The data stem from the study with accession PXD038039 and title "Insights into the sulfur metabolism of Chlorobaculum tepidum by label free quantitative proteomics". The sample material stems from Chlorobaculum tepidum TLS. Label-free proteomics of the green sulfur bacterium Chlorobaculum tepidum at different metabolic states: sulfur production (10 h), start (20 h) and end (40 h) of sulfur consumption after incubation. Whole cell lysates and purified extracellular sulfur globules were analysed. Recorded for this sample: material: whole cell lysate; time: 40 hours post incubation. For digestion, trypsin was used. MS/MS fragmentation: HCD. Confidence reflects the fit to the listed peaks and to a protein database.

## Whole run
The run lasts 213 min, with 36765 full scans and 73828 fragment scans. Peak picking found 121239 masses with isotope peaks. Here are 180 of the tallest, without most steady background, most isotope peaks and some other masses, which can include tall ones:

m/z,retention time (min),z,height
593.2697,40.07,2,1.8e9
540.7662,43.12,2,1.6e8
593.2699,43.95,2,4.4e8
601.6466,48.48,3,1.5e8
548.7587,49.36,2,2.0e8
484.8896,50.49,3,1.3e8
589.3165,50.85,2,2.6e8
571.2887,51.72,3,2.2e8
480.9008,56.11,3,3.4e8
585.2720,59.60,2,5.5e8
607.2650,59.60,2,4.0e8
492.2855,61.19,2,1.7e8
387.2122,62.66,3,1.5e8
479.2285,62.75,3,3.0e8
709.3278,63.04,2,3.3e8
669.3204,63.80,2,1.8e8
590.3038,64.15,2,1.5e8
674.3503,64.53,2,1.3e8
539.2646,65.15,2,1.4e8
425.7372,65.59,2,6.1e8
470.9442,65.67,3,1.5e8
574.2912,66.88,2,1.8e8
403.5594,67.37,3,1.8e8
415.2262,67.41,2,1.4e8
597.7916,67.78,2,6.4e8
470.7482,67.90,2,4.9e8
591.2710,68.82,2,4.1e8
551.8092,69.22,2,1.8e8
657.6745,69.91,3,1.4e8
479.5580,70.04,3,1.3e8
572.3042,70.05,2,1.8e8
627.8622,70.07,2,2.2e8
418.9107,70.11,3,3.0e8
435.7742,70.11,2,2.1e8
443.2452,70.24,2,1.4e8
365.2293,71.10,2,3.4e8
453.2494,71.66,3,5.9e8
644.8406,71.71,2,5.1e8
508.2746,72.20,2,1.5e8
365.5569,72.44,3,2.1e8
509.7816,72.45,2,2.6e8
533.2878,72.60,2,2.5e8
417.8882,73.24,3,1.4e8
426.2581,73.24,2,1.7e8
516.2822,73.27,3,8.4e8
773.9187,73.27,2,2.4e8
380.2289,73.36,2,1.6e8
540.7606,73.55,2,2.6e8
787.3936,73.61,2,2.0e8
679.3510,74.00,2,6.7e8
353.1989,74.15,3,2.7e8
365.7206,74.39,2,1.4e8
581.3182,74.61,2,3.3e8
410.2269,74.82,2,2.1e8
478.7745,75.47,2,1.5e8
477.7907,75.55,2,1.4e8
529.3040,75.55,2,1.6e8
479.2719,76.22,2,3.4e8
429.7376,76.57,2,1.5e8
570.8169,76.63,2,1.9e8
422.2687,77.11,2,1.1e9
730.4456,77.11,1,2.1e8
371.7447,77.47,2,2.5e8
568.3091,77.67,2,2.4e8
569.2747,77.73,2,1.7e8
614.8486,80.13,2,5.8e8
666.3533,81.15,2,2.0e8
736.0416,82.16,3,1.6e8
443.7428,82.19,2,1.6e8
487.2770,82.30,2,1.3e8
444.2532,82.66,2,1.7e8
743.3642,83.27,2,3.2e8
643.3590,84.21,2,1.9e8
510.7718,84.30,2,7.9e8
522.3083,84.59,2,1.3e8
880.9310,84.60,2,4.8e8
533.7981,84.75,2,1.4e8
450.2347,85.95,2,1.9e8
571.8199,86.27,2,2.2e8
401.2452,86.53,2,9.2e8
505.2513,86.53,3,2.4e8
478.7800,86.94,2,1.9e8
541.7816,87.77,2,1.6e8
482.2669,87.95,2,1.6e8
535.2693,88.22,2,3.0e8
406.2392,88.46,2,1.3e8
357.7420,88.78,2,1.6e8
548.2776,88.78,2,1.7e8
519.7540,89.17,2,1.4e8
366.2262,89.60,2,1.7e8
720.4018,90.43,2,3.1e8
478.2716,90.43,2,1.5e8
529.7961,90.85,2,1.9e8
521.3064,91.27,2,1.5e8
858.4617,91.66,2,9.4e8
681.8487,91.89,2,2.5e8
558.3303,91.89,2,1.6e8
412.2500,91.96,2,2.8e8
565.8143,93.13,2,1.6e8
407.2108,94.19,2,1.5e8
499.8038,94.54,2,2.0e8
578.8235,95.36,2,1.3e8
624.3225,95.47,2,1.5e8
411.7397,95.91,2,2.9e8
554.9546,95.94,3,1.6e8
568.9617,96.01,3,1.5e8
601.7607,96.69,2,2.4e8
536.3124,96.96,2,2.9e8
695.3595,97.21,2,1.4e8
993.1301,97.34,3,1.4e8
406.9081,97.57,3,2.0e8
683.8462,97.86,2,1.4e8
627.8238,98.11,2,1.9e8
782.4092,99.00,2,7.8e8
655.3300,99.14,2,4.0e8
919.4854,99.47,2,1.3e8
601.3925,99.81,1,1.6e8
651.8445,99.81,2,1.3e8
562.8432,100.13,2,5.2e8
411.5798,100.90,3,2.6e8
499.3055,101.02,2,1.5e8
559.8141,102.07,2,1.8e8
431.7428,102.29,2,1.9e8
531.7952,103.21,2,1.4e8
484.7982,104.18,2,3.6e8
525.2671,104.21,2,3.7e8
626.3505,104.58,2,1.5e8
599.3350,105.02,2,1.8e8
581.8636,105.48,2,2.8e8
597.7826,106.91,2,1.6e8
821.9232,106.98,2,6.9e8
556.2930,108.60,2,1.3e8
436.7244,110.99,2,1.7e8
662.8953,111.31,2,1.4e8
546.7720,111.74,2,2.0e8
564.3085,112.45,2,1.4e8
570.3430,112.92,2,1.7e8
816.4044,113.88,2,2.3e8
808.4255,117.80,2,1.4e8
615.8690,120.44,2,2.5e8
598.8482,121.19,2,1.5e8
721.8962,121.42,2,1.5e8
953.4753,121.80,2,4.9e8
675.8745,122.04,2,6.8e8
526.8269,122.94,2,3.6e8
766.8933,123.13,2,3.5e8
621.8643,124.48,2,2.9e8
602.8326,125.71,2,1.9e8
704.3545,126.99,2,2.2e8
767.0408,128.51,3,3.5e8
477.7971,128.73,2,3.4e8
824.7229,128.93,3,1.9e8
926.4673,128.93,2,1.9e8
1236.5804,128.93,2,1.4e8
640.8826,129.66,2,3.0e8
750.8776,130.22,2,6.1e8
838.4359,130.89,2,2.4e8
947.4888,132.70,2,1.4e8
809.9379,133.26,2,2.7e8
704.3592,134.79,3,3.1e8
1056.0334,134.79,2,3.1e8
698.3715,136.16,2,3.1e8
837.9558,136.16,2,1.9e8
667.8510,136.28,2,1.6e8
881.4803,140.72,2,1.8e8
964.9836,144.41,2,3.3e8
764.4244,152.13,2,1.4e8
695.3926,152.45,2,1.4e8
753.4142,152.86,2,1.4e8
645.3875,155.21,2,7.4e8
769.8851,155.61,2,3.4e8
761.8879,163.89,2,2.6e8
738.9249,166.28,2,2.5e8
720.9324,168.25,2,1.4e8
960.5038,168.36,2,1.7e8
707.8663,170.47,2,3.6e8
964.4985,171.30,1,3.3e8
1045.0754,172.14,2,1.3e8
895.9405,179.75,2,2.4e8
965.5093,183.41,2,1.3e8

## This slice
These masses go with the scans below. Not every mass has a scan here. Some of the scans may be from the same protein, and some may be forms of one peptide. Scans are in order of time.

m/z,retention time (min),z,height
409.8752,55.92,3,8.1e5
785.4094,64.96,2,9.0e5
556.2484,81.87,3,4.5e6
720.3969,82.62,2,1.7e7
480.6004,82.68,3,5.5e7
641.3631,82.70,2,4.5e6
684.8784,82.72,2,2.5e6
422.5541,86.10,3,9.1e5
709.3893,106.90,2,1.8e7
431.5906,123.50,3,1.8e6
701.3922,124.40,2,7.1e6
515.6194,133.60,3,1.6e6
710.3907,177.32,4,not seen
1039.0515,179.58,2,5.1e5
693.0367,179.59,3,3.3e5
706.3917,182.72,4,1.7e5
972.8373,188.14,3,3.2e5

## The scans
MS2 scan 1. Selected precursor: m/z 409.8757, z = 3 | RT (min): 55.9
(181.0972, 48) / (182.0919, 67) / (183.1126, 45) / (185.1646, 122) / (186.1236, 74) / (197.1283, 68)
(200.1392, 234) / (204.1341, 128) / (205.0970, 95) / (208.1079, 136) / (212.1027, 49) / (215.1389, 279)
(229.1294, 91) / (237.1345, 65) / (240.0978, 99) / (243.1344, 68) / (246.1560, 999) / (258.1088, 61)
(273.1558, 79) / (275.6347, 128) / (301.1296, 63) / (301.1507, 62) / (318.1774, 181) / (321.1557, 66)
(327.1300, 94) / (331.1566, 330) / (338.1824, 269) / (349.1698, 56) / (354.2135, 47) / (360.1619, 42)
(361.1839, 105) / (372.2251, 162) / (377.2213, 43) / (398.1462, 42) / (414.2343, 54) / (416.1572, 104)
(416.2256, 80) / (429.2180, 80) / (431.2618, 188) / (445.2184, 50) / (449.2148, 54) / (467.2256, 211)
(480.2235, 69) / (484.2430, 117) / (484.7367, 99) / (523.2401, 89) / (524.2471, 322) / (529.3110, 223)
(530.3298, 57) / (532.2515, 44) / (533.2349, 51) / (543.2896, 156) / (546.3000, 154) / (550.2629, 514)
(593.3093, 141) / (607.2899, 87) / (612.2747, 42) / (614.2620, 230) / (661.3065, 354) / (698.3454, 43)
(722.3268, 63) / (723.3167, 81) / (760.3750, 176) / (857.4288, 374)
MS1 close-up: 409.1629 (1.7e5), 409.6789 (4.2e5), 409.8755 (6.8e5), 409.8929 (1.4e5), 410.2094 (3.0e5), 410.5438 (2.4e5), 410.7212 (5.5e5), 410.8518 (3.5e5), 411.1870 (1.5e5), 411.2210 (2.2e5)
First choice: LEQPVHYDAR
Probability: 0.99
Annotated peaks:
(181.0972, 48) (y3²⁺) / (182.0919, 67) (none) / (183.1126, 45) (none) / (185.1646, 122) (none) / (186.1236, 74) (none) / (197.1283, 68) (none)
(200.1392, 234) (none) / (204.1341, 128) (none) / (205.0970, 95) (none) / (208.1079, 136) (none) / (212.1027, 49) (none) / (215.1389, 279) (a2)
(229.1294, 91) (y2-NH3) / (237.1345, 65) (none) / (240.0978, 99) (none) / (243.1344, 68) (b2) / (246.1560, 999) (y2) / (258.1088, 61) (none)
(273.1558, 79) (none) / (275.6347, 128) (none) / (301.1296, 63) (none) / (301.1507, 62) (none) / (318.1774, 181) (none) / (321.1557, 66) (none)
(327.1300, 94) (none) / (331.1566, 330) (y5²⁺) / (338.1824, 269) (none) / (349.1698, 56) (none) / (354.2135, 47) (none) / (360.1619, 42) (none)
(361.1839, 105) (y3) / (372.2251, 162) (none) / (377.2213, 43) (none) / (398.1462, 42) (none) / (414.2343, 54) (none) / (416.1572, 104) (internal HYD)
(416.2256, 80) (none) / (429.2180, 80) (y7²⁺) / (431.2618, 188) (none) / (445.2184, 50) (none) / (449.2148, 54) (none) / (467.2256, 211) (none)
(480.2235, 69) (none) / (484.2430, 117) (y8-H2O²⁺) / (484.7367, 99) (y8-NH3²⁺) / (523.2401, 89) (none) / (524.2471, 322) (y4) / (529.3110, 223) (none)
(530.3298, 57) (none) / (532.2515, 44) (none) / (533.2349, 51) (none) / (543.2896, 156) (none) / (546.3000, 154) (none) / (550.2629, 514) (none)
(593.3093, 141) (none) / (607.2899, 87) (none) / (612.2747, 42) (internal PVHYD) / (614.2620, 230) (none) / (661.3065, 354) (y5) / (698.3454, 43) (none)
(722.3268, 63) (none) / (723.3167, 81) (none) / (760.3750, 176) (y6) / (857.4288, 374) (y7)
Another precursor seems to contribute: SGKVPGGDVINGK (3+), giving 204.13 y2, 273.16 b3, 318.18 y3, 372.23 b4, 431.26 y4, 530.33 y5, 698.35 b8

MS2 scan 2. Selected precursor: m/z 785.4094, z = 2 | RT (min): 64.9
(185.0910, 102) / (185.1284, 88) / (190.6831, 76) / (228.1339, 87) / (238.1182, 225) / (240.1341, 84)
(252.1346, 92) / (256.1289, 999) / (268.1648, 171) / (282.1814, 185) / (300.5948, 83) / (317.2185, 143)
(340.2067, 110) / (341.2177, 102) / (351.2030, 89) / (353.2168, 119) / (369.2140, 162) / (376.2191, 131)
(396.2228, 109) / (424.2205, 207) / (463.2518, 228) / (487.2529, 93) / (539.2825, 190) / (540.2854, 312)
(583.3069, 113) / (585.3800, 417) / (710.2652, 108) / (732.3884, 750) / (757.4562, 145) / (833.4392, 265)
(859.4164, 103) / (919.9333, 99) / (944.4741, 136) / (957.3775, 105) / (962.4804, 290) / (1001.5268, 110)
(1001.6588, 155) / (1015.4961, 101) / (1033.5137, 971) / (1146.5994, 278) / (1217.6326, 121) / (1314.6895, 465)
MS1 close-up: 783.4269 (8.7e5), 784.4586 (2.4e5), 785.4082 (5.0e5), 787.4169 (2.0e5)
First choice: PASPAIAETPATSSAAK
Probability: 0.98
Annotated peaks:
(185.0910, 102) (internal SP) / (185.1284, 88) (internal AI) / (190.6831, 76) (none) / (228.1339, 87) (a3) / (238.1182, 225) (b3-H2O) / (240.1341, 84) (none)
(252.1346, 92) (none) / (256.1289, 999) (b3) / (268.1648, 171) (none) / (282.1814, 185) (internal PAI) / (300.5948, 83) (none) / (317.2185, 143) (none)
(340.2067, 110) (none) / (341.2177, 102) (none) / (351.2030, 89) (none) / (353.2168, 119) (internal PAIA) / (369.2140, 162) (internal SPAI) / (376.2191, 131) (y4)
(396.2228, 109) (a5) / (424.2205, 207) (b5) / (463.2518, 228) (y5) / (487.2529, 93) (none) / (539.2825, 190) (none) / (540.2854, 312) (none)
(583.3069, 113) (internal PAIAET) / (585.3800, 417) (none) / (710.2652, 108) (none) / (732.3884, 750) (y8) / (757.4562, 145) (none) / (833.4392, 265) (y9)
(859.4164, 103) (none) / (919.9333, 99) (none) / (944.4741, 136) (y10-H2O) / (957.3775, 105) (none) / (962.4804, 290) (y10) / (1001.5268, 110) (none)
(1001.6588, 155) (none) / (1015.4961, 101) (y11-H2O) / (1033.5137, 971) (y11) / (1146.5994, 278) (y12) / (1217.6326, 121) (y13) / (1314.6895, 465) (y14)

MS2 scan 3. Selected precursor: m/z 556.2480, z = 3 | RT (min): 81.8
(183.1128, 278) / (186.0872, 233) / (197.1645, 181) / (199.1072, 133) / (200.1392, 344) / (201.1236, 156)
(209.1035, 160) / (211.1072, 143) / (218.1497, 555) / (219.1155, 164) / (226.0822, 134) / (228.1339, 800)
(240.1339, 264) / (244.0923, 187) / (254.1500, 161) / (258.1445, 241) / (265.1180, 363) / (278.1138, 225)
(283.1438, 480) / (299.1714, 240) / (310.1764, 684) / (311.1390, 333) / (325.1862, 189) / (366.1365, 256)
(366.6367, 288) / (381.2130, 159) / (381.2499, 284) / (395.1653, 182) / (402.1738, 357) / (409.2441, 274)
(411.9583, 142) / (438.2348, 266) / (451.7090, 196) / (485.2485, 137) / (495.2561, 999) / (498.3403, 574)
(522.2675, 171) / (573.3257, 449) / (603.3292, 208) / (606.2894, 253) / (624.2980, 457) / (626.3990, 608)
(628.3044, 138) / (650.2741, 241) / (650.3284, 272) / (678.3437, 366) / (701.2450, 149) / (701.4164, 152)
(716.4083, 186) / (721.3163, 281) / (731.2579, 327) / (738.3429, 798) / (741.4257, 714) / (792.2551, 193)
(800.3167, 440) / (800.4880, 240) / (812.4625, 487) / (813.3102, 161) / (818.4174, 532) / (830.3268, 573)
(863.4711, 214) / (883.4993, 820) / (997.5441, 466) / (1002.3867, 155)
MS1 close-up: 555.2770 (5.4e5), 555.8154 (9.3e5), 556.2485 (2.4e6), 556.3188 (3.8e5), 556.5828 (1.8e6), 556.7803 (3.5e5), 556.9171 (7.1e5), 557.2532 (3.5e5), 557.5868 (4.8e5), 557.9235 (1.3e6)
First choice: not identified
Several fragments fit a peptide of similar m/z: INAADQPLLR (2+), giving 228.13 b2, 299.17 b3, 498.34 y4, 626.40 y5, 741.43 y6, 812.46 y7, 883.50 y8, 997.54 y9

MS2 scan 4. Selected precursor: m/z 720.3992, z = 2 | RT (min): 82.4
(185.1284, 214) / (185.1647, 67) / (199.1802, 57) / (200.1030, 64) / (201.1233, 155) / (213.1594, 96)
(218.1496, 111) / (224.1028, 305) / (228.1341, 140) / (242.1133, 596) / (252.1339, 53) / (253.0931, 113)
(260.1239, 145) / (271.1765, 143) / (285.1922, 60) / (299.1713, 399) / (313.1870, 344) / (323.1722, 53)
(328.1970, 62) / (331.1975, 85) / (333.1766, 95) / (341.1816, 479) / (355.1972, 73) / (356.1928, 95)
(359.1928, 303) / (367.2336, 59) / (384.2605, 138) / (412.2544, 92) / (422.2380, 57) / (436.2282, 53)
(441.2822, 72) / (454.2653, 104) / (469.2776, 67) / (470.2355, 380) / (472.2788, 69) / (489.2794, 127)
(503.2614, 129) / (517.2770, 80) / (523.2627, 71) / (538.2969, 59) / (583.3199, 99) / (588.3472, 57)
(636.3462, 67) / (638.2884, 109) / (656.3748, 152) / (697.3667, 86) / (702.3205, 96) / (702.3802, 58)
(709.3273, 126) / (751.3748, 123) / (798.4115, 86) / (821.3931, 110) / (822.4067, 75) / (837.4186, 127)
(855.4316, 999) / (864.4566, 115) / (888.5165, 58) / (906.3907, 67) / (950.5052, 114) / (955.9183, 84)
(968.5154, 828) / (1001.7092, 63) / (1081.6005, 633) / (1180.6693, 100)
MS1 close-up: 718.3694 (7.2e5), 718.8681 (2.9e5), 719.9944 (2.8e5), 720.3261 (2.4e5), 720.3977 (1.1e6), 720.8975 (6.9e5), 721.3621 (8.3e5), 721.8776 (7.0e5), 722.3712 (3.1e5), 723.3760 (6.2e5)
First choice: ASTVILGTNLHDAK
Probability: 0.99
Annotated peaks:
(185.1284, 214) (none) / (185.1647, 67) (internal VI-CO) / (199.1802, 57) (none) / (200.1030, 64) (none) / (201.1233, 155) (y2-NH3) / (213.1594, 96) (internal VI)
(218.1496, 111) (y2) / (224.1028, 305) (none) / (228.1341, 140) (internal NL) / (242.1133, 596) (b3-H2O) / (252.1339, 53) (none) / (253.0931, 113) (internal HD)
(260.1239, 145) (b3) / (271.1765, 143) (none) / (285.1922, 60) (none) / (299.1713, 399) (none) / (313.1870, 344) (none) / (323.1722, 53) (none)
(328.1970, 62) (none) / (331.1975, 85) (a4) / (333.1766, 95) (y3) / (341.1816, 479) (b4-H2O) / (355.1972, 73) (none) / (356.1928, 95) (none)
(359.1928, 303) (b4) / (367.2336, 59) (none) / (384.2605, 138) (none) / (412.2544, 92) (none) / (422.2380, 57) (none) / (436.2282, 53) (none)
(441.2822, 72) (none) / (454.2653, 104) (b5-H2O) / (469.2776, 67) (none) / (470.2355, 380) (y4) / (472.2788, 69) (b5) / (489.2794, 127) (none)
(503.2614, 129) (none) / (517.2770, 80) (none) / (523.2627, 71) (none) / (538.2969, 59) (none) / (583.3199, 99) (y5) / (588.3472, 57) (none)
(636.3462, 67) (none) / (638.2884, 109) (none) / (656.3748, 152) (none) / (697.3667, 86) (y6) / (702.3205, 96) (none) / (702.3802, 58) (none)
(709.3273, 126) (none) / (751.3748, 123) (none) / (798.4115, 86) (y7) / (821.3931, 110) (none) / (822.4067, 75) (none) / (837.4186, 127) (y8-H2O)
(855.4316, 999) (y8) / (864.4566, 115) (none) / (888.5165, 58) (none) / (906.3907, 67) (none) / (950.5052, 114) (y9-H2O) / (955.9183, 84) (none)
(968.5154, 828) (y9) / (1001.7092, 63) (none) / (1081.6005, 633) (y10) / (1180.6693, 100) (y11)

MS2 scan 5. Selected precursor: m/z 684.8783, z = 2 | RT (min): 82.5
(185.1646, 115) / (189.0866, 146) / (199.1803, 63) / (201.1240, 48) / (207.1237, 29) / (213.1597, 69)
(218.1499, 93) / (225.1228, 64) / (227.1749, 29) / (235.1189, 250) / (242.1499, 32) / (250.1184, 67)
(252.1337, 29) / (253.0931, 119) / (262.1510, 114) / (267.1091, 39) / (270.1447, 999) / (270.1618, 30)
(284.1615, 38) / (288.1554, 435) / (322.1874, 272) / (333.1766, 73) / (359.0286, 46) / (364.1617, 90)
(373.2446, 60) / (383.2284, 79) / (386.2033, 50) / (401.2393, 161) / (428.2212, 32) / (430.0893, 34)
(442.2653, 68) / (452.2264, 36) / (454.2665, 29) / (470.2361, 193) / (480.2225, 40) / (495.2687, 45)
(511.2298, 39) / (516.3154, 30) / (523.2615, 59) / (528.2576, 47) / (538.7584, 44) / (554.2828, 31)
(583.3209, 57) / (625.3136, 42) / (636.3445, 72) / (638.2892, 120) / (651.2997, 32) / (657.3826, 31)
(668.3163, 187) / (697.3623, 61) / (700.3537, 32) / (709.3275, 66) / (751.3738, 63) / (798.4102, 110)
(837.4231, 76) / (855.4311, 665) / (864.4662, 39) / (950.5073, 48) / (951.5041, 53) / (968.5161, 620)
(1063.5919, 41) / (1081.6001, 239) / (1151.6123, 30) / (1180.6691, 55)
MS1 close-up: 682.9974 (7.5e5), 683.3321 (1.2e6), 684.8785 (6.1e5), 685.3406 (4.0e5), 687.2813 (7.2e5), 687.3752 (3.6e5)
Relative to scan 4, the neutral mass is about 71.04 Da lighter. Recurring here: that scan's y4, y5, y6, y7, y8, y9, y10 and y11. Moved by the same mass: scan 4's b3 to 189.09 (b2 here), b4 to 288.16 (b3 here), b5 to 401.24 (b4 here).
First choice: STVILGTNLHDAK
Probability: 0.99
Annotated peaks:
(185.1646, 115) (internal VI-CO) / (189.0866, 146) (b2) / (199.1803, 63) (internal IL-CO) / (201.1240, 48) (y2-NH3) / (207.1237, 29) (none) / (213.1597, 69) (internal VI)
(218.1499, 93) (y2) / (225.1228, 64) (none) / (227.1749, 29) (internal IL) / (235.1189, 250) (none) / (242.1499, 32) (none) / (250.1184, 67) (none)
(252.1337, 29) (none) / (253.0931, 119) (internal HD) / (262.1510, 114) (none) / (267.1091, 39) (none) / (270.1447, 999) (b3-H2O) / (270.1618, 30) (none)
(284.1615, 38) (none) / (288.1554, 435) (b3) / (322.1874, 272) (none) / (333.1766, 73) (y3) / (359.0286, 46) (none) / (364.1617, 90) (none)
(373.2446, 60) (a4) / (383.2284, 79) (b4-H2O) / (386.2033, 50) (internal LGTN) / (401.2393, 161) (b4) / (428.2212, 32) (y8²⁺) / (430.0893, 34) (none)
(442.2653, 68) (none) / (452.2264, 36) (y4-H2O) / (454.2665, 29) (none) / (470.2361, 193) (y4) / (480.2225, 40) (internal NLHD) / (495.2687, 45) (none)
(511.2298, 39) (none) / (516.3154, 30) (none) / (523.2615, 59) (none) / (528.2576, 47) (none) / (538.7584, 44) (none) / (554.2828, 31) (none)
(583.3209, 57) (y5) / (625.3136, 42) (none) / (636.3445, 72) (none) / (638.2892, 120) (none) / (651.2997, 32) (none) / (657.3826, 31) (none)
(668.3163, 187) (none) / (697.3623, 61) (y6) / (700.3537, 32) (none) / (709.3275, 66) (none) / (751.3738, 63) (none) / (798.4102, 110) (y7)
(837.4231, 76) (y8-H2O) / (855.4311, 665) (y8) / (864.4662, 39) (none) / (950.5073, 48) (y9-H2O) / (951.5041, 53) (y9-H2O 13C) / (968.5161, 620) (y9)
(1063.5919, 41) (y10-H2O) / (1081.6001, 239) (y10) / (1151.6123, 30) (b11) / (1180.6691, 55) (y11)

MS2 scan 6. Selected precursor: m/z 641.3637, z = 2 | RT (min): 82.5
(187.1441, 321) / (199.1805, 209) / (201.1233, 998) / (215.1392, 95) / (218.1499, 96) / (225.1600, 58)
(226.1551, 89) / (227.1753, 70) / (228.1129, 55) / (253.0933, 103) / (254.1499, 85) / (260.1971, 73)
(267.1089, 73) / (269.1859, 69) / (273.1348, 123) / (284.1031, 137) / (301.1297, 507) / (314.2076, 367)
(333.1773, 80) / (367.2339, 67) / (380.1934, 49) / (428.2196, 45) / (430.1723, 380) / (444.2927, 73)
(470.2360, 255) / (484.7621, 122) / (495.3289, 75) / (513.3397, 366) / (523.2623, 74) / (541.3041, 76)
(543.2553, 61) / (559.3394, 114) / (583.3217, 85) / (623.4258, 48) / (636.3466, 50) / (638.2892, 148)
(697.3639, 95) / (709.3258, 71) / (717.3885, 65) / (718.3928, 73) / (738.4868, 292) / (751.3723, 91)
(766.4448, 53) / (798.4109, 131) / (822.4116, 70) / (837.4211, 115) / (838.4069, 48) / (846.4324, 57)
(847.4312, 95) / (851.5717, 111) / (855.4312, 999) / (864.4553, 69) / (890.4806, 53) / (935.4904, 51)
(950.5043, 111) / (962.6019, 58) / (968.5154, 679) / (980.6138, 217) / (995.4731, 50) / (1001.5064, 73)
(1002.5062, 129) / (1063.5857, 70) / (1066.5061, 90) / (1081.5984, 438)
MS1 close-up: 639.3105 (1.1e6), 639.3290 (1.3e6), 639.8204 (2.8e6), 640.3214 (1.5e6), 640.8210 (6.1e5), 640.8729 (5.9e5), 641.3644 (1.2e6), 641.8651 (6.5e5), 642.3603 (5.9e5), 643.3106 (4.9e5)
Compared with scan 5, the neutral mass is about 87.03 Da lighter. The two peak together, so the shorter may have broken off the longer in the ion source. The peaks in common include scan 5's y4, y5, y6, y7, y8, y8²⁺, y9 and y10. Moved by the same mass: scan 5's b3 to 201.12 (b2 here), b4 to 314.21 (b3 here).
First choice: TVILGTNLHDAK
Probability: 0.99
Annotated peaks:
(187.1441, 321) (none) / (199.1805, 209) (internal IL-CO) / (201.1233, 998) (b2) / (215.1392, 95) (none) / (218.1499, 96) (y2) / (225.1600, 58) (none)
(226.1551, 89) (none) / (227.1753, 70) (internal IL) / (228.1129, 55) (none) / (253.0933, 103) (internal HD) / (254.1499, 85) (none) / (260.1971, 73) (none)
(267.1089, 73) (none) / (269.1859, 69) (none) / (273.1348, 123) (none) / (284.1031, 137) (none) / (301.1297, 507) (none) / (314.2076, 367) (b3)
(333.1773, 80) (y3) / (367.2339, 67) (none) / (380.1934, 49) (none) / (428.2196, 45) (y8²⁺) / (430.1723, 380) (none) / (444.2927, 73) (none)
(470.2360, 255) (y4) / (484.7621, 122) (y9²⁺) / (495.3289, 75) (none) / (513.3397, 366) (none) / (523.2623, 74) (none) / (541.3041, 76) (y10²⁺)
(543.2553, 61) (none) / (559.3394, 114) (none) / (583.3217, 85) (y5) / (623.4258, 48) (none) / (636.3466, 50) (none) / (638.2892, 148) (none)
(697.3639, 95) (y6) / (709.3258, 71) (none) / (717.3885, 65) (none) / (718.3928, 73) (none) / (738.4868, 292) (none) / (751.3723, 91) (none)
(766.4448, 53) (none) / (798.4109, 131) (y7) / (822.4116, 70) (none) / (837.4211, 115) (y8-H2O) / (838.4069, 48) (y8-NH3) / (846.4324, 57) (none)
(847.4312, 95) (none) / (851.5717, 111) (none) / (855.4312, 999) (y8) / (864.4553, 69) (none) / (890.4806, 53) (none) / (935.4904, 51) (none)
(950.5043, 111) (y9-H2O) / (962.6019, 58) (none) / (968.5154, 679) (y9) / (980.6138, 217) (none) / (995.4731, 50) (none) / (1001.5064, 73) (none)
(1002.5062, 129) (none) / (1063.5857, 70) (y10-H2O) / (1066.5061, 90) (none) / (1081.5984, 438) (y10)

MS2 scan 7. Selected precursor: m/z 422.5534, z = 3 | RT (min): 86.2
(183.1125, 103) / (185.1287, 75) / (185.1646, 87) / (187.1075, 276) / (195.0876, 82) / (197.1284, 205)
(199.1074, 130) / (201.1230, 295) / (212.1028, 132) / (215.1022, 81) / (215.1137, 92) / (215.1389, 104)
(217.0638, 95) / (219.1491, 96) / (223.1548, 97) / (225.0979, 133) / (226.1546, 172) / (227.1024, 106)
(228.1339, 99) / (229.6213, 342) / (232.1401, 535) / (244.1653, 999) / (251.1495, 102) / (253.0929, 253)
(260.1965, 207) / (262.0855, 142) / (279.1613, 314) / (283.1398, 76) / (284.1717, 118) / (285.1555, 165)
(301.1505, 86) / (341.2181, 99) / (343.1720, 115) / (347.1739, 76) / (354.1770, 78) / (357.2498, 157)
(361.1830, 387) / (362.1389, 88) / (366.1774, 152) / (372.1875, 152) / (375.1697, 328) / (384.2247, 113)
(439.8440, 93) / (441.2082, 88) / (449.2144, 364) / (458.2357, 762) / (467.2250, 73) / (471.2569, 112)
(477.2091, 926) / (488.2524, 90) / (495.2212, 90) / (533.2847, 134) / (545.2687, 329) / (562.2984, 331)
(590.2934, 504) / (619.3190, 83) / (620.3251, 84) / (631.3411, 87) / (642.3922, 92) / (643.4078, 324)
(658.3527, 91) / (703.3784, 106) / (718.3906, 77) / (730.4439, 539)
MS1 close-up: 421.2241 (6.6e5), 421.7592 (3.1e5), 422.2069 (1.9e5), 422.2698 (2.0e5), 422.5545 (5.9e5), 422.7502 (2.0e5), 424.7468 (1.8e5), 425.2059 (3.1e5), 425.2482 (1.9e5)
First choice: ELDHILSPEGR
Probability: 0.99
Annotated peaks:
(183.1125, 103) (none) / (185.1287, 75) (none) / (185.1646, 87) (none) / (187.1075, 276) (none) / (195.0876, 82) (none) / (197.1284, 205) (none)
(199.1074, 130) (none) / (201.1230, 295) (none) / (212.1028, 132) (none) / (215.1022, 81) (none) / (215.1137, 92) (y2-NH3) / (215.1389, 104) (a2)
(217.0638, 95) (none) / (219.1491, 96) (none) / (223.1548, 97) (none) / (225.0979, 133) (none) / (226.1546, 172) (none) / (227.1024, 106) (none)
(228.1339, 99) (none) / (229.6213, 342) (y4²⁺) / (232.1401, 535) (y2) / (244.1653, 999) (none) / (251.1495, 102) (none) / (253.0929, 253) (none)
(260.1965, 207) (none) / (262.0855, 142) (none) / (279.1613, 314) (none) / (283.1398, 76) (none) / (284.1717, 118) (none) / (285.1555, 165) (none)
(301.1505, 86) (none) / (341.2181, 99) (none) / (343.1720, 115) (y3-H2O) / (347.1739, 76) (none) / (354.1770, 78) (none) / (357.2498, 157) (none)
(361.1830, 387) (y3) / (362.1389, 88) (none) / (366.1774, 152) (internal LDH) / (372.1875, 152) (none) / (375.1697, 328) (none) / (384.2247, 113) (none)
(439.8440, 93) (none) / (441.2082, 88) (y4-NH3) / (449.2144, 364) (none) / (458.2357, 762) (y4) / (467.2250, 73) (a4) / (471.2569, 112) (none)
(477.2091, 926) (b4-H2O) / (488.2524, 90) (none) / (495.2212, 90) (b4) / (533.2847, 134) (none) / (545.2687, 329) (y5) / (562.2984, 331) (none)
(590.2934, 504) (b5-H2O) / (619.3190, 83) (none) / (620.3251, 84) (none) / (631.3411, 87) (none) / (642.3922, 92) (none) / (643.4078, 324) (none)
(658.3527, 91) (y6) / (703.3784, 106) (b6-H2O) / (718.3906, 77) (none) / (730.4439, 539) (none)

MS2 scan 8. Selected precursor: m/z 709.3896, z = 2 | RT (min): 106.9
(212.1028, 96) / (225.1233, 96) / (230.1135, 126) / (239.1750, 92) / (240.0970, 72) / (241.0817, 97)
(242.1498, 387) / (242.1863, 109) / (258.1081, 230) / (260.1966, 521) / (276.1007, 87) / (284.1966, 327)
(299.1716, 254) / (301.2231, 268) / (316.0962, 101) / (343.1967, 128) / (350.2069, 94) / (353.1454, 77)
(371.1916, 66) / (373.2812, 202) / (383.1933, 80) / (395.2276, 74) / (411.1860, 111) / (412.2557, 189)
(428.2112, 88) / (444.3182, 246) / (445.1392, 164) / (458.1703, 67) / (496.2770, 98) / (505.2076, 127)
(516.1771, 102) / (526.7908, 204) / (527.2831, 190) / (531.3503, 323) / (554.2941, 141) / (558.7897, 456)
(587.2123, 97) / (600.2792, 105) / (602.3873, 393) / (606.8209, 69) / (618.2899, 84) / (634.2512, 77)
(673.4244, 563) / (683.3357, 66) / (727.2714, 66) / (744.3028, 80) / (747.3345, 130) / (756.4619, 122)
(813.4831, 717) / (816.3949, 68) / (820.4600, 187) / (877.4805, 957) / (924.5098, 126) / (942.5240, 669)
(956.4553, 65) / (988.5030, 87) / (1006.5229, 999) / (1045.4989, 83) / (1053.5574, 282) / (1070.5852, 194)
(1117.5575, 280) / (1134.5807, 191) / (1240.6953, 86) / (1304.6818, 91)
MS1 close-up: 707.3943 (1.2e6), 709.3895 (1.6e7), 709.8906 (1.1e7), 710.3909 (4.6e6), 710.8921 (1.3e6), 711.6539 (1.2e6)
First choice: LGLQEGM[Oxidation]AASAIIK
Probability: 0.99
Annotated peaks:
(212.1028, 96) (internal AAS-H2O) / (225.1233, 96) (none) / (230.1135, 126) (internal AAS) / (239.1750, 92) (none) / (240.0970, 72) (internal QE-H2O) / (241.0817, 97) (none)
(242.1498, 387) (internal LQ) / (242.1863, 109) (y2-H2O) / (258.1081, 230) (internal QE) / (260.1966, 521) (y2) / (276.1007, 87) (internal GM[Oxidation]A) / (284.1966, 327) (b3)
(299.1716, 254) (internal GLQ) / (301.2231, 268) (none) / (316.0962, 101) (none) / (343.1967, 128) (internal ASAI) / (350.2069, 94) (none) / (353.1454, 77) (none)
(371.1916, 66) (internal LQE) / (373.2812, 202) (y3) / (383.1933, 80) (none) / (395.2276, 74) (b4-NH3) / (411.1860, 111) (none) / (412.2557, 189) (b4)
(428.2112, 88) (internal GLQE) / (444.3182, 246) (y4) / (445.1392, 164) (none) / (458.1703, 67) (none) / (496.2770, 98) (none) / (505.2076, 127) (none)
(516.1771, 102) (none) / (526.7908, 204) (none) / (527.2831, 190) (none) / (531.3503, 323) (y5) / (554.2941, 141) (none) / (558.7897, 456) (y11-H2O²⁺)
(587.2123, 97) (none) / (600.2792, 105) (none) / (602.3873, 393) (y6) / (606.8209, 69) (none) / (618.2899, 84) (none) / (634.2512, 77) (none)
(673.4244, 563) (y7) / (683.3357, 66) (none) / (727.2714, 66) (none) / (744.3028, 80) (none) / (747.3345, 130) (none) / (756.4619, 122) (y8-CH4SO)
(813.4831, 717) (y9-CH4SO) / (816.3949, 68) (b8) / (820.4600, 187) (y8) / (877.4805, 957) (y9) / (924.5098, 126) (none) / (942.5240, 669) (y10-CH4SO)
(956.4553, 65) (b10-H2O) / (988.5030, 87) (none) / (1006.5229, 999) (y10) / (1045.4989, 83) (b11) / (1053.5574, 282) (none) / (1070.5852, 194) (y11-CH4SO)
(1117.5575, 280) (y11-NH3) / (1134.5807, 191) (y11) / (1240.6953, 86) (y13-CH4SO) / (1304.6818, 91) (y13)

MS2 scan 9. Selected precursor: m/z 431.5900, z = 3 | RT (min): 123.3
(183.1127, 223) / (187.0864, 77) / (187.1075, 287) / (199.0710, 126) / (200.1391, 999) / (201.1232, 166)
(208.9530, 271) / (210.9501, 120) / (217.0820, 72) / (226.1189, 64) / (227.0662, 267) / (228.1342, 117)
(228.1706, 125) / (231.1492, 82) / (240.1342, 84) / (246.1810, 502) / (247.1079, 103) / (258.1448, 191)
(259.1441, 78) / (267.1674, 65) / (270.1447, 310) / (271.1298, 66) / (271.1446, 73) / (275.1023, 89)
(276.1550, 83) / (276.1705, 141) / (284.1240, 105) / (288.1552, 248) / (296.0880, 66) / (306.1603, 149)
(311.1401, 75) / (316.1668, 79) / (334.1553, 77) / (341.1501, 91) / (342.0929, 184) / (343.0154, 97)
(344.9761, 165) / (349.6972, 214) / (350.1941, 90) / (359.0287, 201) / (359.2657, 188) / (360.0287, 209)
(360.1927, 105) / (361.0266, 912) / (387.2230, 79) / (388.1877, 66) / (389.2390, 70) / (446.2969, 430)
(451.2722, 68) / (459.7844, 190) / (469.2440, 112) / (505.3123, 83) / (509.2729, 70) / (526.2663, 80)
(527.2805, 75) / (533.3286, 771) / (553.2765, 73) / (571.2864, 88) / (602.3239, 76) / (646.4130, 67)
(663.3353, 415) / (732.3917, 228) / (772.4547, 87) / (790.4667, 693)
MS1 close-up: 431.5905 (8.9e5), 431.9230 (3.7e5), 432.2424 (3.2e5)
First choice: NIFKGSISSIVK
Probability: 0.99
Annotated peaks:
(183.1127, 223) (none) / (187.0864, 77) (none) / (187.1075, 287) (none) / (199.0710, 126) (none) / (200.1391, 999) (a2) / (201.1232, 166) (none)
(208.9530, 271) (none) / (210.9501, 120) (none) / (217.0820, 72) (none) / (226.1189, 64) (none) / (227.0662, 267) (none) / (228.1342, 117) (b2)
(228.1706, 125) (y2-H2O) / (231.1492, 82) (none) / (240.1342, 84) (internal GSI-H2O) / (246.1810, 502) (y2) / (247.1079, 103) (none) / (258.1448, 191) (internal GSI)
(259.1441, 78) (none) / (267.1674, 65) (y5²⁺) / (270.1447, 310) (internal SIS-H2O) / (271.1298, 66) (none) / (271.1446, 73) (none) / (275.1023, 89) (none)
(276.1550, 83) (none) / (276.1705, 141) (none) / (284.1240, 105) (none) / (288.1552, 248) (internal SIS) / (296.0880, 66) (none) / (306.1603, 149) (none)
(311.1401, 75) (none) / (316.1668, 79) (none) / (334.1553, 77) (none) / (341.1501, 91) (none) / (342.0929, 184) (none) / (343.0154, 97) (none)
(344.9761, 165) (none) / (349.6972, 214) (none) / (350.1941, 90) (none) / (359.0287, 201) (none) / (359.2657, 188) (y3) / (360.0287, 209) (none)
(360.1927, 105) (none) / (361.0266, 912) (none) / (387.2230, 79) (y8-NH3²⁺) / (388.1877, 66) (none) / (389.2390, 70) (none) / (446.2969, 430) (y4)
(451.2722, 68) (y9-NH3²⁺) / (459.7844, 190) (y9²⁺) / (469.2440, 112) (none) / (505.3123, 83) (none) / (509.2729, 70) (none) / (526.2663, 80) (none)
(527.2805, 75) (none) / (533.3286, 771) (y5) / (553.2765, 73) (none) / (571.2864, 88) (none) / (602.3239, 76) (none) / (646.4130, 67) (y6)
(663.3353, 415) (none) / (732.3917, 228) (none) / (772.4547, 87) (y8-H2O) / (790.4667, 693) (y8)

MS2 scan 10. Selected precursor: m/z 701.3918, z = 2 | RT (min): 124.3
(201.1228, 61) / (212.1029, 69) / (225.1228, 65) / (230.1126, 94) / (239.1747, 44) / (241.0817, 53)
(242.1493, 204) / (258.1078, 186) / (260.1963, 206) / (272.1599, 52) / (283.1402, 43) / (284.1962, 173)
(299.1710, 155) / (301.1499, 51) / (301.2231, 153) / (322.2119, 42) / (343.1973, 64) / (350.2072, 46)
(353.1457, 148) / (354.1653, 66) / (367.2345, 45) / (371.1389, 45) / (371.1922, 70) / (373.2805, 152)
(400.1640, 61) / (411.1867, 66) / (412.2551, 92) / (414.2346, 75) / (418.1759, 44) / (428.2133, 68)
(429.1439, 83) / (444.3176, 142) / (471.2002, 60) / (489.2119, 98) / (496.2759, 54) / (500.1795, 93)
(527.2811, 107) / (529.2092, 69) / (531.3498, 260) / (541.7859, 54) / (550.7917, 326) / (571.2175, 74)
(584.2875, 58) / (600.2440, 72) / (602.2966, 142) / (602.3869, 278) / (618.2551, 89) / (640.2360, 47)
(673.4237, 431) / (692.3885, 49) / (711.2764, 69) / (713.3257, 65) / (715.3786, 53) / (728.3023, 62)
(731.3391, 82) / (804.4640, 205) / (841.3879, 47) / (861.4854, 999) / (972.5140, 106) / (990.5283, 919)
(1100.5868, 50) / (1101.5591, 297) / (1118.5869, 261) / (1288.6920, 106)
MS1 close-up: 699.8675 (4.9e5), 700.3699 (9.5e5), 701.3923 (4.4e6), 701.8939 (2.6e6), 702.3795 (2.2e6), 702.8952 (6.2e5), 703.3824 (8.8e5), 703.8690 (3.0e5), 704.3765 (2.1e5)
Relative to scan 8, this peptide measures about 16.00 Da lighter. Shared peaks include that scan's b3, b4, y2, y3, y4, y5, y6 and y7. Moved by the same mass: that scan's y8 to 804.46, y9 to 861.49, y10 to 990.53, y11 to 1118.59, y13 to 1288.69.
First choice: LGLQEGMAASAIIK
Probability: 0.99
Annotated peaks:
(201.1228, 61) (none) / (212.1029, 69) (internal AAS-H2O) / (225.1228, 65) (none) / (230.1126, 94) (internal AAS) / (239.1747, 44) (none) / (241.0817, 53) (none)
(242.1493, 204) (internal LQ) / (258.1078, 186) (internal QE) / (260.1963, 206) (y2) / (272.1599, 52) (internal SAI) / (283.1402, 43) (none) / (284.1962, 173) (b3)
(299.1710, 155) (internal GLQ) / (301.1499, 51) (internal AASA) / (301.2231, 153) (none) / (322.2119, 42) (none) / (343.1973, 64) (internal ASAI) / (350.2072, 46) (none)
(353.1457, 148) (none) / (354.1653, 66) (none) / (367.2345, 45) (none) / (371.1389, 45) (none) / (371.1922, 70) (internal LQE) / (373.2805, 152) (y3)
(400.1640, 61) (none) / (411.1867, 66) (none) / (412.2551, 92) (b4) / (414.2346, 75) (none) / (418.1759, 44) (none) / (428.2133, 68) (internal GLQE)
(429.1439, 83) (none) / (444.3176, 142) (y4) / (471.2002, 60) (none) / (489.2119, 98) (none) / (496.2759, 54) (none) / (500.1795, 93) (none)
(527.2811, 107) (none) / (529.2092, 69) (none) / (531.3498, 260) (y5) / (541.7859, 54) (none) / (550.7917, 326) (y11-H2O²⁺) / (571.2175, 74) (none)
(584.2875, 58) (none) / (600.2440, 72) (none) / (602.2966, 142) (none) / (602.3869, 278) (y6) / (618.2551, 89) (none) / (640.2360, 47) (none)
(673.4237, 431) (y7) / (692.3885, 49) (p-H2O²⁺) / (711.2764, 69) (none) / (713.3257, 65) (none) / (715.3786, 53) (none) / (728.3023, 62) (none)
(731.3391, 82) (none) / (804.4640, 205) (y8) / (841.3879, 47) (none) / (861.4854, 999) (y9) / (972.5140, 106) (y10-H2O) / (990.5283, 919) (y10)
(1100.5868, 50) (none) / (1101.5591, 297) (y11-NH3) / (1118.5869, 261) (y11) / (1288.6920, 106) (y13)

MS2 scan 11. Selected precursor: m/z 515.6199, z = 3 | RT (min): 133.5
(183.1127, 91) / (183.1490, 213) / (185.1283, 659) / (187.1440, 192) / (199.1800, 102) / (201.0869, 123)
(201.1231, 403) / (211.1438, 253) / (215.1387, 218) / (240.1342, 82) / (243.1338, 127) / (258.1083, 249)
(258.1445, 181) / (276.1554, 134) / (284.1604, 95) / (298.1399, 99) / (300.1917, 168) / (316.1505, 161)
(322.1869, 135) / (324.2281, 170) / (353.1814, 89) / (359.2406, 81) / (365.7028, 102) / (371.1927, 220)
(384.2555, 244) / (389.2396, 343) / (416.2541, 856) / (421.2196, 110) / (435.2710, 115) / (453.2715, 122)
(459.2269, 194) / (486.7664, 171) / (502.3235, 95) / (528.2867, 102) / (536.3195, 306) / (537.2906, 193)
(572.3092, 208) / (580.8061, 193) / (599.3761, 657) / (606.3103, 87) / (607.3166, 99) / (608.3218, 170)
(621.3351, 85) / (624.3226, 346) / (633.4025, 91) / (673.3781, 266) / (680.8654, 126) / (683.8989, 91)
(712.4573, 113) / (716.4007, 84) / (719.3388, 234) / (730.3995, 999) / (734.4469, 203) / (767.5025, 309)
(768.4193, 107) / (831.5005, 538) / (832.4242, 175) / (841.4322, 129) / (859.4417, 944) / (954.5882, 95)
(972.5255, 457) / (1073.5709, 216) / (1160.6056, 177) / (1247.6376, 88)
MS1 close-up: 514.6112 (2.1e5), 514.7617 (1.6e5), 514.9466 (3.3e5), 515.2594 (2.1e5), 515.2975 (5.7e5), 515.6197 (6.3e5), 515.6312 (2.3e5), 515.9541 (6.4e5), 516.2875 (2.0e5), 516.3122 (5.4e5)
First choice: AILSSTLEGHTLFR
Probability: 0.99
Annotated peaks:
(183.1127, 91) (none) / (183.1490, 213) (none) / (185.1283, 659) (b2) / (187.1440, 192) (internal TL-CO) / (199.1800, 102) (none) / (201.0869, 123) (none)
(201.1231, 403) (none) / (211.1438, 253) (none) / (215.1387, 218) (internal TL) / (240.1342, 82) (none) / (243.1338, 127) (internal LE) / (258.1083, 249) (none)
(258.1445, 181) (none) / (276.1554, 134) (none) / (284.1604, 95) (none) / (298.1399, 99) (none) / (300.1917, 168) (none) / (316.1505, 161) (none)
(322.1869, 135) (y2) / (324.2281, 170) (none) / (353.1814, 89) (none) / (359.2406, 81) (none) / (365.7028, 102) (y6²⁺) / (371.1927, 220) (none)
(384.2555, 244) (none) / (389.2396, 343) (none) / (416.2541, 856) (none) / (421.2196, 110) (y7-H2O²⁺) / (435.2710, 115) (y3) / (453.2715, 122) (none)
(459.2269, 194) (none) / (486.7664, 171) (y8²⁺) / (502.3235, 95) (none) / (528.2867, 102) (y9-H2O²⁺) / (536.3195, 306) (y4) / (537.2906, 193) (y9²⁺)
(572.3092, 208) (none) / (580.8061, 193) (y10²⁺) / (599.3761, 657) (none) / (606.3103, 87) (none) / (607.3166, 99) (none) / (608.3218, 170) (none)
(621.3351, 85) (none) / (624.3226, 346) (y11²⁺) / (633.4025, 91) (none) / (673.3781, 266) (y5) / (680.8654, 126) (y12²⁺) / (683.8989, 91) (none)
(712.4573, 113) (none) / (716.4007, 84) (none) / (719.3388, 234) (none) / (730.3995, 999) (y6) / (734.4469, 203) (none) / (767.5025, 309) (none)
(768.4193, 107) (none) / (831.5005, 538) (none) / (832.4242, 175) (none) / (841.4322, 129) (y7-H2O) / (859.4417, 944) (y7) / (954.5882, 95) (none)
(972.5255, 457) (y8) / (1073.5709, 216) (y9) / (1160.6056, 177) (y10) / (1247.6376, 88) (y11)
Another precursor seems to contribute: ISNM[Oxidation]KELLPILEK (3+), giving 201.12 b2, 276.16 y2, 389.24 y3, 502.32 y4, 599.38 y5, 712.46 y6, 719.34 b6, 832.42 b7, 954.59 y8

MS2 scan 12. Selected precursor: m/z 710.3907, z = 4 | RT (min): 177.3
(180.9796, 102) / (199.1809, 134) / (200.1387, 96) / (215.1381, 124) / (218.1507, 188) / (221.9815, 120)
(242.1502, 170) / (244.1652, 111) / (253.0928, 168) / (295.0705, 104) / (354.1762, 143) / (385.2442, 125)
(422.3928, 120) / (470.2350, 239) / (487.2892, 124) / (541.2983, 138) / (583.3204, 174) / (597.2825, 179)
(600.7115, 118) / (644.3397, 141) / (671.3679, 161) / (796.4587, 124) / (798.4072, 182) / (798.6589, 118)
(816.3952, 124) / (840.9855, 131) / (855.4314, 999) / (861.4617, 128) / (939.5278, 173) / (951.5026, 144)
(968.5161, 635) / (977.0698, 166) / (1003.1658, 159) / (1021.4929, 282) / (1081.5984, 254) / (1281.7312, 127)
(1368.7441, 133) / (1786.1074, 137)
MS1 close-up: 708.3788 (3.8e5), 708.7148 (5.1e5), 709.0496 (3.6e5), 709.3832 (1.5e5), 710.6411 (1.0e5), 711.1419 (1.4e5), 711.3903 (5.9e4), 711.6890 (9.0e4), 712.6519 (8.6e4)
Against scan 4, this peptide measures about 1398.75 Da heavier. Recurring here: scan 4's y2, y4, y5, y7, y8, y9 and y10.
First choice: LGLQEGM[Oxidation]AASAIIKASTVILGTNLHDAK
Probability: 0.90
Annotated peaks:
(180.9796, 102) (none) / (199.1809, 134) (none) / (200.1387, 96) (y2-H2O) / (215.1381, 124) (none) / (218.1507, 188) (y2) / (221.9815, 120) (none)
(242.1502, 170) (internal LQ) / (244.1652, 111) (none) / (253.0928, 168) (internal HD) / (295.0705, 104) (none) / (354.1762, 143) (none) / (385.2442, 125) (internal SAII)
(422.3928, 120) (none) / (470.2350, 239) (y4) / (487.2892, 124) (none) / (541.2983, 138) (b5) / (583.3204, 174) (y5) / (597.2825, 179) (none)
(600.7115, 118) (none) / (644.3397, 141) (none) / (671.3679, 161) (none) / (796.4587, 124) (none) / (798.4072, 182) (y7) / (798.6589, 118) (none)
(816.3952, 124) (b8) / (840.9855, 131) (y16²⁺) / (855.4314, 999) (y8) / (861.4617, 128) (none) / (939.5278, 173) (none) / (951.5026, 144) (none)
(968.5161, 635) (y9) / (977.0698, 166) (none) / (1003.1658, 159) (none) / (1021.4929, 282) (none) / (1081.5984, 254) (y10) / (1281.7312, 127) (none)
(1368.7441, 133) (y13) / (1786.1074, 137) (none)

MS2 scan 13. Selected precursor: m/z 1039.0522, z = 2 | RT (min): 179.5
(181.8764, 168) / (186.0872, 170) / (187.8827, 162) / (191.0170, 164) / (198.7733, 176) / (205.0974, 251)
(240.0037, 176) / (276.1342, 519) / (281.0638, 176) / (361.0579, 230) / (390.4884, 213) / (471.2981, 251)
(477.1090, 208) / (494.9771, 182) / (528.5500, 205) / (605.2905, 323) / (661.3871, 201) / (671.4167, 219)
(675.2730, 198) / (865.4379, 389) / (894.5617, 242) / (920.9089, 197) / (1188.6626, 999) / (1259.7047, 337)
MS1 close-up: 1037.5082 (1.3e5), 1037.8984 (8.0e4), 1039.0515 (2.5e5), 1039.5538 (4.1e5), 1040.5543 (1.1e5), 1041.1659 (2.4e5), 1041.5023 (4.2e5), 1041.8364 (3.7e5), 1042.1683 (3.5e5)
First choice: GFALTDNVAPLIFLNAADSK
Probability: 0.90
Annotated peaks:
(181.8764, 168) (none) / (186.0872, 170) (internal NA) / (187.8827, 162) (none) / (191.0170, 164) (none) / (198.7733, 176) (none) / (205.0974, 251) (b2)
(240.0037, 176) (none) / (276.1342, 519) (b3) / (281.0638, 176) (none) / (361.0579, 230) (none) / (390.4884, 213) (none) / (471.2981, 251) (internal PLIF)
(477.1090, 208) (none) / (494.9771, 182) (none) / (528.5500, 205) (none) / (605.2905, 323) (b6) / (661.3871, 201) (none) / (671.4167, 219) (none)
(675.2730, 198) (none) / (865.4379, 389) (y8) / (894.5617, 242) (none) / (920.9089, 197) (none) / (1188.6626, 999) (y11) / (1259.7047, 337) (y12)

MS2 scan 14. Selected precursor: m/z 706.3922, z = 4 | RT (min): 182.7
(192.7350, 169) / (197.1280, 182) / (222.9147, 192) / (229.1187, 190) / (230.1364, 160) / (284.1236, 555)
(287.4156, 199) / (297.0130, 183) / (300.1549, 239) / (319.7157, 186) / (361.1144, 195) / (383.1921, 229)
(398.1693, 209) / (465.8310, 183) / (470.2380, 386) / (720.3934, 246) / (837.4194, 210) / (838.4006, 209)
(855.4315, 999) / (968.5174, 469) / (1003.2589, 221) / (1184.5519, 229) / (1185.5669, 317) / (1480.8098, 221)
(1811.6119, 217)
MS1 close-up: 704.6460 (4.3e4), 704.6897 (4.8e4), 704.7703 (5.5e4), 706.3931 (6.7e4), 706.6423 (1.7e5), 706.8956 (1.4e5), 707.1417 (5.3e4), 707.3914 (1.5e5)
Against scan 12, this peptide measures about 15.99 Da lighter. The peaks in common include scan 12's y4, y8 and y9.
First choice: LGLQEGMAASAIIKASTVILGTNLHDAK
Probability: 0.60
Annotated peaks:
(192.7350, 169) (none) / (197.1280, 182) (none) / (222.9147, 192) (none) / (229.1187, 190) (none) / (230.1364, 160) (none) / (284.1236, 555) (none)
(287.4156, 199) (none) / (297.0130, 183) (none) / (300.1549, 239) (none) / (319.7157, 186) (none) / (361.1144, 195) (none) / (383.1921, 229) (none)
(398.1693, 209) (none) / (465.8310, 183) (none) / (470.2380, 386) (y4) / (720.3934, 246) (y14²⁺) / (837.4194, 210) (y8-H2O) / (838.4006, 209) (y8-NH3)
(855.4315, 999) (y8) / (968.5174, 469) (y9) / (1003.2589, 221) (none) / (1184.5519, 229) (none) / (1185.5669, 317) (none) / (1480.8098, 221) (none)
(1811.6119, 217) (none)

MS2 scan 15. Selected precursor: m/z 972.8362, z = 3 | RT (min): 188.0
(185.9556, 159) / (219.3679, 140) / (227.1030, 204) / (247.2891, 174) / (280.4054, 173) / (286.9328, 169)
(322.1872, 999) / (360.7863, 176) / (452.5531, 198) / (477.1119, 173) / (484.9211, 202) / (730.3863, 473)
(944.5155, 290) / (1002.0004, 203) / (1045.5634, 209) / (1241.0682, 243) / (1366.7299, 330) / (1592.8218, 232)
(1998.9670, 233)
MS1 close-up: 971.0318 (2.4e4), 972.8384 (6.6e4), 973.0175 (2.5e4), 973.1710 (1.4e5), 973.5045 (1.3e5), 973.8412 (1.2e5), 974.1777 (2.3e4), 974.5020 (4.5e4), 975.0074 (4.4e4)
First choice: LTHTPFGYFFLPEPPEVTLPVPDFR
Probability: 0.60
Annotated peaks:
(185.9556, 159) (none) / (219.3679, 140) (none) / (227.1030, 204) (internal PE) / (247.2891, 174) (none) / (280.4054, 173) (none) / (286.9328, 169) (none)
(322.1872, 999) (y2) / (360.7863, 176) (none) / (452.5531, 198) (none) / (477.1119, 173) (none) / (484.9211, 202) (none) / (730.3863, 473) (y6)
(944.5155, 290) (y8) / (1002.0004, 203) (none) / (1045.5634, 209) (none) / (1241.0682, 243) (none) / (1366.7299, 330) (y12) / (1592.8218, 232) (y14)
(1998.9670, 233) (none)

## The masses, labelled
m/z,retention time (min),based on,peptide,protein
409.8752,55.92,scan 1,LEQPVHYDAR,Helicase HerA central domain-containing protein (Q8KDF6)
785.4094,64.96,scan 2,PASPAIAETPATSSAAK,Helicase HerA central domain-containing protein (Q8KDF6)
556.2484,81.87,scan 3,unknown,-
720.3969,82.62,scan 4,ASTVILGTNLHDAK,Molybdenum-pterin-binding protein (Q8KBM1)
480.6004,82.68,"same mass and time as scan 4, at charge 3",ASTVILGTNLHDAK,Molybdenum-pterin-binding protein (Q8KBM1)
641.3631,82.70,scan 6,TVILGTNLHDAK,Molybdenum-pterin-binding protein (Q8KBM1)
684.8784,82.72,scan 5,STVILGTNLHDAK,Molybdenum-pterin-binding protein (Q8KBM1)
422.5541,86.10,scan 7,ELDHILSPEGR,IrrE N-terminal-like domain-containing protein (Q8KAB3)
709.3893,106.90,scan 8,LGLQEGM[Oxidation]AASAIIK,Molybdenum-pterin-binding protein (Q8KBM1)
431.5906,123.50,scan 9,NIFKGSISSIVK,Molybdenum-pterin-binding protein (Q8KBM1)
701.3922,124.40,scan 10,LGLQEGMAASAIIK,Molybdenum-pterin-binding protein (Q8KBM1)
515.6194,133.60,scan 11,AILSSTLEGHTLFR,IrrE N-terminal-like domain-containing protein (Q8KAB3)
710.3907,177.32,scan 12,LGLQEGM[Oxidation]AASAIIKASTVILGTNLHDAK,Molybdenum-pterin-binding protein (Q8KBM1)
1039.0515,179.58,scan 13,GFALTDNVAPLIFLNAADSK,IrrE N-terminal-like domain-containing protein (Q8KAB3)
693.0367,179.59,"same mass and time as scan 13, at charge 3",GFALTDNVAPLIFLNAADSK,IrrE N-terminal-like domain-containing protein (Q8KAB3)
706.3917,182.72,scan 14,LGLQEGMAASAIIKASTVILGTNLHDAK (uncertain),"Molybdenum-pterin-binding protein (Q8KBM1), if the peptide is right"
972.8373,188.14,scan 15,LTHTPFGYFFLPEPPEVTLPVPDFR (uncertain),"IrrE N-terminal-like domain-containing protein (Q8KAB3), if the peptide is right"

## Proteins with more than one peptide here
- Scans 1 and 2: 2 peptides of Helicase HerA central domain-containing protein (CT1094, Q8KDF6). These scans cover residues 25-34 and 486-502 of its 847 residues.
- Scans 4, 5, 6, 8, 9, 10 and 12: 6 peptides of Molybdenum-pterin-binding protein (CT1765, Q8KBM1). These scans cover residues 7-18 and 47-74 of its 141 residues. Scan 14 may belong here too.
- Scans 7, 11 and 13: 3 peptides of IrrE N-terminal-like domain-containing protein (CT2253, Q8KAB3). These scans cover residues 192-211, 316-326 and 348-361 of its 386 residues. Scan 15 may belong here too.